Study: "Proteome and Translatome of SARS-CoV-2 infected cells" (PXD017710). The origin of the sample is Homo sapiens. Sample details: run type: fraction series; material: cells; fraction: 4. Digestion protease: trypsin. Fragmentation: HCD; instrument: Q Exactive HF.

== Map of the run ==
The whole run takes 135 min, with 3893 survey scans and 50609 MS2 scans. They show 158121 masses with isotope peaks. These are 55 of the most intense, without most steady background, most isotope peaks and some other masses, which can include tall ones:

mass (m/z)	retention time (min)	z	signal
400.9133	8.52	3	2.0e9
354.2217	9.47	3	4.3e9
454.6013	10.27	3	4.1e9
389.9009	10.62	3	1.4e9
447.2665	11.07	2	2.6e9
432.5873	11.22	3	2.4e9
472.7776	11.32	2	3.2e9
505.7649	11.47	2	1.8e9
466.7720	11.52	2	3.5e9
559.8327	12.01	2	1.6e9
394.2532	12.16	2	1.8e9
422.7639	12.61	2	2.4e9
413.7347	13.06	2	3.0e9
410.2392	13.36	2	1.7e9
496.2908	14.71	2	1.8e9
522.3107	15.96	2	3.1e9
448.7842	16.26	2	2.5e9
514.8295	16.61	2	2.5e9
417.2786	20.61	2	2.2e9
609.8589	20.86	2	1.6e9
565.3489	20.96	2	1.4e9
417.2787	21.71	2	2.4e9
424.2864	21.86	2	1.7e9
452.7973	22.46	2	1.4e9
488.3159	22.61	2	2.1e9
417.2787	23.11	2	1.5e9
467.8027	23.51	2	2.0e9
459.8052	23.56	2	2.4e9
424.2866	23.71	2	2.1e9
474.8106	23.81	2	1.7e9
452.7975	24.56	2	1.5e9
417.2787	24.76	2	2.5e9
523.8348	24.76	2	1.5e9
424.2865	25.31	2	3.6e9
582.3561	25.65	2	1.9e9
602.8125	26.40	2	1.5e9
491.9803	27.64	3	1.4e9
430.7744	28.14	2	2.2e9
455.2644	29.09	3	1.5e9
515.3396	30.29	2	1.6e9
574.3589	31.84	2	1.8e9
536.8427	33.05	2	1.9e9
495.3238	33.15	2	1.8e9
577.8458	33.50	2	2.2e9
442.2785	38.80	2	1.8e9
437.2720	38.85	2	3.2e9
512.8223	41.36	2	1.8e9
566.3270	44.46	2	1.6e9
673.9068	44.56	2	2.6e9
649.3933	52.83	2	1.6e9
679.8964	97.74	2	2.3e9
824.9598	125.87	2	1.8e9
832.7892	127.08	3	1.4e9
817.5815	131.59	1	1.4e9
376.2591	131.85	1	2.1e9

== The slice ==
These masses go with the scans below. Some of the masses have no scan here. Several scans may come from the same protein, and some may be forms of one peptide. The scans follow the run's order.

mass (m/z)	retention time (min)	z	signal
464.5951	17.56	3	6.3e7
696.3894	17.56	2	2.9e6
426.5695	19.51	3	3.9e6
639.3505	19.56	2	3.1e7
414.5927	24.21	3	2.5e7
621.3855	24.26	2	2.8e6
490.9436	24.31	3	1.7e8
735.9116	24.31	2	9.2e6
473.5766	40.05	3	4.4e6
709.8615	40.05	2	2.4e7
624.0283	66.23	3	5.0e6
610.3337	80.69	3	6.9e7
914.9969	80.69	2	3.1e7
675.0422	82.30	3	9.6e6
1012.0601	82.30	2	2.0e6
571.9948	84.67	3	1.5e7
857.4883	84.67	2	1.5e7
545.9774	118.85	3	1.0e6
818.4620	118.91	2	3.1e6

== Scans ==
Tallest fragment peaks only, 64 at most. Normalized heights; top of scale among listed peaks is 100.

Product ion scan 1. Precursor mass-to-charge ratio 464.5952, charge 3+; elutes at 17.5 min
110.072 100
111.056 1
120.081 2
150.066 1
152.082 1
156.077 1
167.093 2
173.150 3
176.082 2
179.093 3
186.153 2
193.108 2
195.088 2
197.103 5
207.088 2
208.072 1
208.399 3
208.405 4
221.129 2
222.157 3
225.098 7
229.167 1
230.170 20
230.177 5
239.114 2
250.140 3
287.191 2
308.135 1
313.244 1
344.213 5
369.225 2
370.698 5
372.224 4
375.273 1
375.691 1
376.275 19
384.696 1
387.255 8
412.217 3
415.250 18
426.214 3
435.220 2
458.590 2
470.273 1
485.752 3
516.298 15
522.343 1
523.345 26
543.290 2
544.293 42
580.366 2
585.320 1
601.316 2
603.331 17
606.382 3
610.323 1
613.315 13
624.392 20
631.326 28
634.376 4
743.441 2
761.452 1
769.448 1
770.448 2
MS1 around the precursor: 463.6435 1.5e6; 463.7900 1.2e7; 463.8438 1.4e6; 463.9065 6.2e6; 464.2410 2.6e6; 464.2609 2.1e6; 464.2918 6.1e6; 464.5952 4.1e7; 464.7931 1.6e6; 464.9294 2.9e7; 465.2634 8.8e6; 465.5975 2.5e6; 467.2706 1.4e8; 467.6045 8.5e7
Ion assignments: y1 = 376.275 | y2 = 523.345 | y3 = 624.392 | y4 = 761.452 | b1 = 287.191 | b2 = 344.213 | b3 = 415.250 | b4 = 544.293 | b5 = 631.326 | b6^2 = 384.696 | b7^2 = 435.220 | y3-H2O = 606.382 | y4-H2O = 743.441 | y4-H2O^2 = 372.224 | b5-H2O = 613.315 | b6-H2O^2 = 375.691 | b7-H2O^2 = 426.214 | a3 = 387.255 | a4 = 516.298 | a5 = 603.331 | precursor-H2O^3 = 458.590 | internal SH-CO = 197.103 | internal SH-H2O = 207.088 | internal SH = 225.098 | internal HT = 239.114 | immonium H = 110.072 | immonium F = 120.081 | cleaved tag = 230.170
Hits:
1) [+229.1629]-GGAESHTFK[+229.1629] | 0.99

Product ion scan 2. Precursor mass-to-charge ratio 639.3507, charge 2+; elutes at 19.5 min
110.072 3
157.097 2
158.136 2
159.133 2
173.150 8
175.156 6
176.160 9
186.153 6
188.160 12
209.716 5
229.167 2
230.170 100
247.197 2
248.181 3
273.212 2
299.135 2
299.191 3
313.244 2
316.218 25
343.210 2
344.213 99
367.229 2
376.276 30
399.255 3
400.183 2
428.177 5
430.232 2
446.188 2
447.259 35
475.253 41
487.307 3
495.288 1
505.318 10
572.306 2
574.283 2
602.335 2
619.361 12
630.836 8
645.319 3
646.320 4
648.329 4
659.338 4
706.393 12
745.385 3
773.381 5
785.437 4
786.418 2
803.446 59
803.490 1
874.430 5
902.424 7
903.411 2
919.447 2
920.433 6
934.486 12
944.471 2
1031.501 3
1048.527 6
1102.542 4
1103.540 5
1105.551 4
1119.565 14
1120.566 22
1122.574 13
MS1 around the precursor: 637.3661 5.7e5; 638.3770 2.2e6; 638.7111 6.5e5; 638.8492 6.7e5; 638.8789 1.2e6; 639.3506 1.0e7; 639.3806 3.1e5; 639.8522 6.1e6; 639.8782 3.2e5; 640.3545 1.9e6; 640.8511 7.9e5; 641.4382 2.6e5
Ion assignments: y1 = 376.276 | y2 = 505.318 | y3 = 619.361 | y4 = 706.393 | y5 = 803.446 | y6 = 934.486 | b1 = 344.213 | b2 = 475.253 | b3 = 572.306 | b4 = 659.338 | b5 = 773.381 | b6 = 902.424 | y2-H2O = 487.307 | y3-NH3 = 602.335 | y5-H2O = 785.437 | y5-NH3 = 786.418 | a1 = 316.218 | a2 = 447.259 | a5 = 745.385 | a6 = 874.430 | precursor-NH3^2 = 630.836 | internal PSN = 299.135 | internal PSNE = 428.177 | cleaved tag = 230.170
Hits:
1) [+229.1629]-NMPSNEK[+229.1629] | 0.99

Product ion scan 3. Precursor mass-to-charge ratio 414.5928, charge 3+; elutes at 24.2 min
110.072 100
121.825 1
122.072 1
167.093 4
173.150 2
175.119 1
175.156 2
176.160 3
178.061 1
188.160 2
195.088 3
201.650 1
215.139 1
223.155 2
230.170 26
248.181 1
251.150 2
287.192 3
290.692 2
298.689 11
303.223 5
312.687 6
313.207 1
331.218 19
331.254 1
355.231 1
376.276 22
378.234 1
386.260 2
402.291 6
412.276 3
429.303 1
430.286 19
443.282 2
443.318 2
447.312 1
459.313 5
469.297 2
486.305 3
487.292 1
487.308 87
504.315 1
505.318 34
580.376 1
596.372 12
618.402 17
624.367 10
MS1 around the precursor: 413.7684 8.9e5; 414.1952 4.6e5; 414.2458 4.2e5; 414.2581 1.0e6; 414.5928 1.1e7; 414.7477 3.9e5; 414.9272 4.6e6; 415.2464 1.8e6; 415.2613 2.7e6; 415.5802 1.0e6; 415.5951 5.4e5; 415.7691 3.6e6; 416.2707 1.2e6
Ion assignments: y1 = 376.276 | y2 = 505.318 | y3 = 618.402 | y4^2 = 378.234 | b1 = 331.218 | b2 = 430.286 | b3 = 487.308 | b4 = 624.367 | b4^2 = 312.687 | b2-H2O = 412.276 | b3-H2O = 469.297 | a1 = 303.223 | a2 = 402.291 | a3 = 459.313 | a4 = 596.372 | internal GH-CO = 167.093 | internal GH = 195.088 | internal HL-CO = 223.155 | internal HL = 251.150 | immonium H = 110.072 | cleaved tag = 230.170
Hits:
1) [+229.1629]-TVGHLEK[+229.1629] | 0.99

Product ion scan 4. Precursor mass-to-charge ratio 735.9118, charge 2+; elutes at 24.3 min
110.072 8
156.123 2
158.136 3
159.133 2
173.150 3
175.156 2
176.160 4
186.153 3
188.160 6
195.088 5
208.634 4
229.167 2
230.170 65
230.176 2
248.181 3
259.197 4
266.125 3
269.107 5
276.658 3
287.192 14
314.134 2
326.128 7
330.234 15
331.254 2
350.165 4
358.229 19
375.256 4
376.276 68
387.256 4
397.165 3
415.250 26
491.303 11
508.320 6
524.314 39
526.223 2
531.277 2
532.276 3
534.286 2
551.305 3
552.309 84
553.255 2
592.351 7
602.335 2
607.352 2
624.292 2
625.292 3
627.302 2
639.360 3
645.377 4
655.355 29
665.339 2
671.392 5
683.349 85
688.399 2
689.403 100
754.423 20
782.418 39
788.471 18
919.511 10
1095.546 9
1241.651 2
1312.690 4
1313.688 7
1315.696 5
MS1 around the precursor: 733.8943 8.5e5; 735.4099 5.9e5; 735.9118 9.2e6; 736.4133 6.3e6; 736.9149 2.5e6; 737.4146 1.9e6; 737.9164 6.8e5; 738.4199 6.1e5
Ion assignments: y1 = 376.276 | y2 = 491.303 | y3 = 592.351 | y4 = 689.403 | y5 = 788.471 | y6 = 919.511 | b1 = 287.192 | b2 = 358.229 | b3 = 415.250 | b4 = 552.309 | b5 = 683.349 | b6 = 782.418 | b9 = 1095.546 | y4-H2O = 671.392 | b5-H2O = 665.339 | a1 = 259.197 | a2 = 330.234 | a3 = 387.256 | a4 = 524.314 | a5 = 655.355 | a6 = 754.423 | internal GH = 195.088 | internal AGH = 266.125 | internal HM = 269.107 | internal PTD = 314.134 | internal GHM = 326.128 | internal AGHM = 397.165 | immonium H = 110.072 | cleaved tag = 230.170
Hits:
1) [+229.1629]-GAGHMVPTDK[+229.1629] | 0.99

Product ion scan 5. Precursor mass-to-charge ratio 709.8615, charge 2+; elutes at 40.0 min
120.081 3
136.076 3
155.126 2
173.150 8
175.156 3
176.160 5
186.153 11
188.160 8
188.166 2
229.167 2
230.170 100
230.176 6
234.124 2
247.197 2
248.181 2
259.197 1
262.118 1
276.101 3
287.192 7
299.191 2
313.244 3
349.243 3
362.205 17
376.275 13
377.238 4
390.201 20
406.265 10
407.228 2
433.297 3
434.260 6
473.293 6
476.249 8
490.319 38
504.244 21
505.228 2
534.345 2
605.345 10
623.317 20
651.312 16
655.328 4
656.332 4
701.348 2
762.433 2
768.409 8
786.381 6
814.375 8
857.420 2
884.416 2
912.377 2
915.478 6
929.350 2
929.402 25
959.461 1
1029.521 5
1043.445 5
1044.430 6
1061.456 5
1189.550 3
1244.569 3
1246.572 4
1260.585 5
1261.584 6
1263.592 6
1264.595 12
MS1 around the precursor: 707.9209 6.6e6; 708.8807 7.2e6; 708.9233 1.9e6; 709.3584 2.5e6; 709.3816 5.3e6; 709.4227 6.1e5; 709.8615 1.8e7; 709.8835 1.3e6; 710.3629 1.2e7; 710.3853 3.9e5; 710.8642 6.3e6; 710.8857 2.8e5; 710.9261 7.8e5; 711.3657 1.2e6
Ion assignments: y1 = 376.275 | y2 = 490.319 | y3 = 605.345 | y4 = 768.409 | y5 = 915.478 | y6 = 1029.521 | b1 = 390.201 | b2 = 504.244 | b3 = 651.312 | b4 = 814.375 | b5 = 929.402 | b6 = 1043.445 | y2-NH3 = 473.293 | b5-NH3 = 912.377 | a1 = 362.205 | a2 = 476.249 | a3 = 623.317 | a4 = 786.381 | precursor-NH3^2 = 701.348 | internal NF-CO = 234.124 | internal NF = 262.118 | immonium F = 120.081 | immonium Y = 136.076 | cleaved tag = 230.170
Hits:
1) [+229.1629]-C[+57.0215]NFYDNK[+229.1629] | 0.99

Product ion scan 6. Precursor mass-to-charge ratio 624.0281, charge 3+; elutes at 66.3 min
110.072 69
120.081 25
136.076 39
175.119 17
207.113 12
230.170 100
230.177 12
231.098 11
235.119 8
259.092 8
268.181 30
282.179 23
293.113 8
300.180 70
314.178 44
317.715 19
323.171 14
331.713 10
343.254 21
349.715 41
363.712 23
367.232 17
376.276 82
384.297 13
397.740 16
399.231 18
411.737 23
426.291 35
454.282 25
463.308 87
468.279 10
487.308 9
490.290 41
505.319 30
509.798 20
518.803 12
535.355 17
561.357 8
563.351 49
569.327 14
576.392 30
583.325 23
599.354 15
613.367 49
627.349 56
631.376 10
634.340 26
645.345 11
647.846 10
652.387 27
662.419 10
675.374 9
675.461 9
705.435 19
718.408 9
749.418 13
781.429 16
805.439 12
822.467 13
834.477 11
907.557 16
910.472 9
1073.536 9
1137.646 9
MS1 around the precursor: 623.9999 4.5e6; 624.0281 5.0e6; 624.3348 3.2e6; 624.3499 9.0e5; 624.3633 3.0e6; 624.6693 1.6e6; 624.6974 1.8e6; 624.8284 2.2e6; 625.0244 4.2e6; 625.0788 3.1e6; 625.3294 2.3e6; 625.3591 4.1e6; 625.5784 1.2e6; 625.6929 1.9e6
Ion assignments: y1 = 376.276 | y2 = 463.308 | y3 = 576.392 | y4 = 705.435 | y5 = 834.477 | b5 = 822.467 | b5^2 = 411.737 | b6^2 = 468.279 | b7^2 = 518.803 | b8^2 = 583.325 | b9^2 = 647.846 | b3-NH3 = 631.376 | b4-NH3 = 718.408 | b5-NH3 = 805.439 | b7-H2O^2 = 509.798 | immonium Y = 136.076 | cleaved tag = 230.170
Hits:
1) [+229.1629]-RYVSSLTEEISK[+229.1629] | 0.99

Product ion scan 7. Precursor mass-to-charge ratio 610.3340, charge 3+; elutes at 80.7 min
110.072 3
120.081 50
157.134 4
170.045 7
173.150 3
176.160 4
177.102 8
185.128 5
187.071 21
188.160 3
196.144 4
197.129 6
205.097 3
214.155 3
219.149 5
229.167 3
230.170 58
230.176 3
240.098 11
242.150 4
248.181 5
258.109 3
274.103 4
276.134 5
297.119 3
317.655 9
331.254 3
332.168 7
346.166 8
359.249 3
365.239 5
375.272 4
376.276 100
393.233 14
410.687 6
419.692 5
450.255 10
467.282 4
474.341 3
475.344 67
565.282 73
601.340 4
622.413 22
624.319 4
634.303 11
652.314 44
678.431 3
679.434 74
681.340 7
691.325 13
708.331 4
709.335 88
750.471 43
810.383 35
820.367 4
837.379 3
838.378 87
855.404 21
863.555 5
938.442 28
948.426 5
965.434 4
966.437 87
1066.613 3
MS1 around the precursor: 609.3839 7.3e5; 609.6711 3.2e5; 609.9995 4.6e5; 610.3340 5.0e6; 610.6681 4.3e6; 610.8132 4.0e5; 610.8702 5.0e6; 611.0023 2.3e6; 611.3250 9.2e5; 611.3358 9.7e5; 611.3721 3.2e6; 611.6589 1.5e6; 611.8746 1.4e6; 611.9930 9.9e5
Ion assignments: y1 = 376.276 | y2 = 475.344 | y3 = 622.413 | y4 = 679.434 | y5 = 750.471 | y6 = 863.555 | b1 = 393.233 | b2 = 450.255 | b3 = 565.282 | b4 = 652.314 | b5 = 709.335 | b6 = 838.378 | b7 = 966.437 | y1-NH3 = 359.249 | b4-H2O = 634.303 | b5-H2O = 691.325 | b6-H2O = 820.367 | b7-H2O = 948.426 | a1 = 365.239 | a4 = 624.319 | a5 = 681.340 | a6 = 810.383 | a7 = 938.442 | internal IA-CO = 157.134 | internal GF-CO = 177.102 | internal IA = 185.128 | internal GE = 187.071 | internal GF = 205.097 | internal QI-CO = 214.155 | internal EQ-H2O = 240.098 | internal QI = 242.150 | internal EQ = 258.109 | internal SGE = 274.103 | internal AGF = 276.134 | immonium F = 120.081 | cleaved tag = 230.170
Hits:
1) [+229.1629]-YGDSGEQIAGFVK[+229.1629] | 0.99

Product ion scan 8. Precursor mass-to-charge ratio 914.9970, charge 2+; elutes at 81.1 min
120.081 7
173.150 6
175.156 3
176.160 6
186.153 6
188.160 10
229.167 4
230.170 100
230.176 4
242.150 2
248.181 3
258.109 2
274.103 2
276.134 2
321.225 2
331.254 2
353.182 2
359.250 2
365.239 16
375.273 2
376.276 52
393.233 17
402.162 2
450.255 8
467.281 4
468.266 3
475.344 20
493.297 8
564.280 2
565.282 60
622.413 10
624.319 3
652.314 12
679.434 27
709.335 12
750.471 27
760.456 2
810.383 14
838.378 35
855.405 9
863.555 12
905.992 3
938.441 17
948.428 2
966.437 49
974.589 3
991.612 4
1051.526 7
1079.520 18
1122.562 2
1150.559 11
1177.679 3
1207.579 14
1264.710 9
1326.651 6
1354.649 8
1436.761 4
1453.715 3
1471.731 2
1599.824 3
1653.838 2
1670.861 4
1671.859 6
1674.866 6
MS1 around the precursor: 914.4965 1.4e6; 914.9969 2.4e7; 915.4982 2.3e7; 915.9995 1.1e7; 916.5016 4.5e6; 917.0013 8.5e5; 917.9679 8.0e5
The same neutral mass as scan 7, at another charge and at about the same time. Shared peaks include that scan's b6, b7, y1, y2, y3, y4, y5 and y6.
Ion assignments: y1 = 376.276 | y2 = 475.344 | y3 = 622.413 | y4 = 679.434 | y5 = 750.471 | y6 = 863.555 | y7 = 991.612 | y9 = 1177.679 | y10 = 1264.710 | y12 = 1436.761 | b1 = 393.233 | b2 = 450.255 | b3 = 565.282 | b4 = 652.314 | b5 = 709.335 | b6 = 838.378 | b7 = 966.437 | b8 = 1079.520 | b9 = 1150.559 | b10 = 1207.579 | b11 = 1354.649 | b12 = 1453.715 | y1-NH3 = 359.250 | y7-NH3 = 974.589 | b7-H2O = 948.428 | a1 = 365.239 | a4 = 624.319 | a6 = 810.383 | a7 = 938.441 | a8 = 1051.526 | a9 = 1122.562 | a11 = 1326.651 | precursor-H2O^2 = 905.992 | internal QI = 242.150 | internal EQ = 258.109 | internal SGE = 274.103 | internal AGF = 276.134 | internal SGEQ = 402.162 | immonium F = 120.081 | cleaved tag = 230.170
Hits:
1) [+229.1629]-YGDSGEQIAGFVK[+229.1629] | 0.99

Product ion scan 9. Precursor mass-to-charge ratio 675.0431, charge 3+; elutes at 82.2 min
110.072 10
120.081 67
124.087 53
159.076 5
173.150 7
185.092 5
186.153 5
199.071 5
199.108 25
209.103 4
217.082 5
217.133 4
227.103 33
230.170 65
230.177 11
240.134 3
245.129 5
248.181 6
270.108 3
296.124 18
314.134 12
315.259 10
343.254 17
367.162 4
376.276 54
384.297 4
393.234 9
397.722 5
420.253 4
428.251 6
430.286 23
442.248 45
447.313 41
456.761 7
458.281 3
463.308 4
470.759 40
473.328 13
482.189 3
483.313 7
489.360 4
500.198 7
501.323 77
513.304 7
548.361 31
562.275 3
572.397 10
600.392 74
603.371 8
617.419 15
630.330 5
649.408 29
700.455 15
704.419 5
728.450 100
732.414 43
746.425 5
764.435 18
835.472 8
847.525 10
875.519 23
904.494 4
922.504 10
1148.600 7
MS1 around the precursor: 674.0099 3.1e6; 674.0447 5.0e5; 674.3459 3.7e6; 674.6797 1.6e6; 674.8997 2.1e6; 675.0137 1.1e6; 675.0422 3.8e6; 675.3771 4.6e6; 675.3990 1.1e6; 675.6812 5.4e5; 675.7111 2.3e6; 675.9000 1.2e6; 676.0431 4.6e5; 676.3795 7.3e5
Ion assignments: y1 = 376.276 | y2 = 447.313 | y3 = 548.361 | y4 = 649.408 | y5 = 764.435 | y6 = 835.472 | y7 = 922.504 | y9 = 1148.600 | b1 = 343.254 | b2 = 430.286 | b3 = 501.323 | b4 = 600.392 | b5 = 728.450 | b6 = 875.519 | y5-H2O = 746.425 | y7-H2O = 904.494 | b3-H2O = 483.313 | a1 = 315.259 | a3 = 473.328 | a4 = 572.397 | a5 = 700.455 | a6 = 847.525 | internal SA = 159.076 | internal ES-H2O = 199.071 | internal PE-CO = 199.108 | internal ES = 217.082 | internal FP-CO = 217.133 | internal PE = 227.103 | internal FP = 245.129 | internal PES-H2O = 296.124 | internal PES = 314.134 | internal PESAD = 500.198 | immonium F = 120.081 | cleaved tag = 230.170
Hits:
1) [+229.1629]-ISAVQFPESADTTAK[+229.1629] | 0.99

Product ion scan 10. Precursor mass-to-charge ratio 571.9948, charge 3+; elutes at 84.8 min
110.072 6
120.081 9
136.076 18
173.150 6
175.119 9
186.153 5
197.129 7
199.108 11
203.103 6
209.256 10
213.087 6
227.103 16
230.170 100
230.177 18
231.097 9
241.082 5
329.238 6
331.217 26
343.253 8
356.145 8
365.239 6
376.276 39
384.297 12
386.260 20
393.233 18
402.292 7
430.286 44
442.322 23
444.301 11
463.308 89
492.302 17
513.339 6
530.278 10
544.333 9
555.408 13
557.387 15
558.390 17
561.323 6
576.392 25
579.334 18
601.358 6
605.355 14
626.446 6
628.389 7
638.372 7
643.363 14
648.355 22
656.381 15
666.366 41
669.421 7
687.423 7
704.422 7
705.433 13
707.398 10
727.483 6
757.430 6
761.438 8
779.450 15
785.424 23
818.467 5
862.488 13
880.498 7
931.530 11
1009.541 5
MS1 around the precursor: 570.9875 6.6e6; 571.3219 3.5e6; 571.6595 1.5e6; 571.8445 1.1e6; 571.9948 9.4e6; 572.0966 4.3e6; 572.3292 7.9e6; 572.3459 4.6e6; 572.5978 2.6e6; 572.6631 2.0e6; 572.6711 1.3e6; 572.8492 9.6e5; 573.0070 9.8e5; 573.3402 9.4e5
Compared with scan 6, this peptide measures about 156.10 Da lighter. Recurring here: that scan's y1, y2, y3 and y4. Moved by the same mass: that scan's b5 to 666.366 (b4 here).
Ion assignments: y1 = 376.276 | y2 = 463.308 | y3 = 576.392 | y4 = 705.433 | b1 = 393.233 | b2 = 492.302 | b3 = 579.334 | b4 = 666.366 | b5 = 779.450 | b6 = 880.498 | b7 = 1009.541 | y4-H2O = 687.423 | b3-H2O = 561.323 | b4-H2O = 648.355 | b5-H2O = 761.438 | b6-H2O = 862.488 | a1 = 365.239 | a4 = 638.372 | immonium Y = 136.076 | cleaved tag = 230.170
Hits:
1) [+229.1629]-YVSSLTEEISK[+229.1629] | 0.99

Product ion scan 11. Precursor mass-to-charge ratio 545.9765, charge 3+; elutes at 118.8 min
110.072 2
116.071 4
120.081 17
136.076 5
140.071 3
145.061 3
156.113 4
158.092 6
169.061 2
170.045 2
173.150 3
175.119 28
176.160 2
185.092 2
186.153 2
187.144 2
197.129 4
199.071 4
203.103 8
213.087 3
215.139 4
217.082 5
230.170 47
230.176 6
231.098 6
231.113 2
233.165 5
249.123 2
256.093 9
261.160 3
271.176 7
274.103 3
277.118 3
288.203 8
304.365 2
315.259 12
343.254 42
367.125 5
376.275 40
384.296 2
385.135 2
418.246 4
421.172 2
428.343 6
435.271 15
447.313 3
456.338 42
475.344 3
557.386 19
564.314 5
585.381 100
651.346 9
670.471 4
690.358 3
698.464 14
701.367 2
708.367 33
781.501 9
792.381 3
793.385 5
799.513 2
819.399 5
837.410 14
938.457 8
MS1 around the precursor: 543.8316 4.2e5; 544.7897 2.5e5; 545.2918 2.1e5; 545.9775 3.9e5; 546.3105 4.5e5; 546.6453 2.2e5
Ion assignments: y1 = 175.119 | y2 = 288.203 | y3 = 435.271 | y4 = 564.314 | y5 = 651.346 | y6 = 708.367 | y7 = 837.410 | y8 = 938.457 | b1 = 343.254 | b2 = 456.338 | b3 = 585.381 | b4 = 698.464 | b5 = 799.513 | y1-NH3 = 158.092 | y2-NH3 = 271.176 | y3-NH3 = 418.246 | y6-H2O = 690.358 | y7-H2O = 819.399 | b5-H2O = 781.501 | a1 = 315.259 | a2 = 428.343 | a3 = 557.386 | a4 = 670.471 | internal GS = 145.061 | internal IT-CO = 187.144 | internal IT-H2O = 197.129 | internal SE-H2O = 199.071 | internal TE-CO = 203.103 | internal TE-H2O = 213.087 | internal IT = 215.139 | internal SE = 217.082 | internal TE = 231.098 | internal FL-CO = 233.165 | internal EF-CO = 249.123 | internal EGS-H2O = 256.093 | internal FL = 261.160 | internal EGS = 274.103 | internal EF = 277.118 | internal GSEF = 421.172 | immonium F = 120.081 | cleaved tag = 230.170
Hits:
1) [+229.1629]-LLEITEGSEFLR | 0.99

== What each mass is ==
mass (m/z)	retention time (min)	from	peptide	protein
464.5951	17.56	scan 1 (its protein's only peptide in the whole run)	[+229.1629]-GGAESHTFK[+229.1629]	CRIP1 (rests on one peptide)
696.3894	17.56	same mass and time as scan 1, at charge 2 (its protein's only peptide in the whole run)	[+229.1629]-GGAESHTFK[+229.1629]	CRIP1 (rests on one peptide)
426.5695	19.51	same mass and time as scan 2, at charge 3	[+229.1629]-NMPSNEK[+229.1629]	LMAN1
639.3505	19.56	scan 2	[+229.1629]-NMPSNEK[+229.1629]	LMAN1
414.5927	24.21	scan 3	[+229.1629]-TVGHLEK[+229.1629]	GALC
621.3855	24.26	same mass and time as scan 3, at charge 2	[+229.1629]-TVGHLEK[+229.1629]	GALC
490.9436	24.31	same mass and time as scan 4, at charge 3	[+229.1629]-GAGHMVPTDK[+229.1629]	CTSA
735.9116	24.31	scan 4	[+229.1629]-GAGHMVPTDK[+229.1629]	CTSA
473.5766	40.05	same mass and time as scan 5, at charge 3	[+229.1629]-C[+57.0215]NFYDNK[+229.1629]	CTSA
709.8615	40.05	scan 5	[+229.1629]-C[+57.0215]NFYDNK[+229.1629]	CTSA
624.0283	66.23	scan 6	[+229.1629]-RYVSSLTEEISK[+229.1629]	LMAN1
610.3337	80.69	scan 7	[+229.1629]-YGDSGEQIAGFVK[+229.1629]	CTSA
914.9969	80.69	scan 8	[+229.1629]-YGDSGEQIAGFVK[+229.1629]	CTSA
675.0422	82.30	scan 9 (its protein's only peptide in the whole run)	[+229.1629]-ISAVQFPESADTTAK[+229.1629]	PDE3A (rests on one peptide)
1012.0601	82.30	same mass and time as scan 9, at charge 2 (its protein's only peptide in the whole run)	[+229.1629]-ISAVQFPESADTTAK[+229.1629]	PDE3A (rests on one peptide)
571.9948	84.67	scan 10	[+229.1629]-YVSSLTEEISK[+229.1629]	LMAN1
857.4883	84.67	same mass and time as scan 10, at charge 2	[+229.1629]-YVSSLTEEISK[+229.1629]	LMAN1
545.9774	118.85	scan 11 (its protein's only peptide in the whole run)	[+229.1629]-LLEITEGSEFLR	ISCA2 (rests on one peptide)
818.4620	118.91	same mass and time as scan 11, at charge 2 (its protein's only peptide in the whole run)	[+229.1629]-LLEITEGSEFLR	ISCA2 (rests on one peptide)

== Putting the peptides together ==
- Scans 2, 6 and 10: 3 peptides of Protein ERGIC-53 (LMAN1, P49257). These scans cover residues 361-372 and 457-463 of its 510 residues.
- Scans 4, 5, 7 and 8: 3 peptides of Lysosomal protective protein (CTSA, P10619). These scans cover residues 246-252, 430-442 and 454-463 of its 480 residues.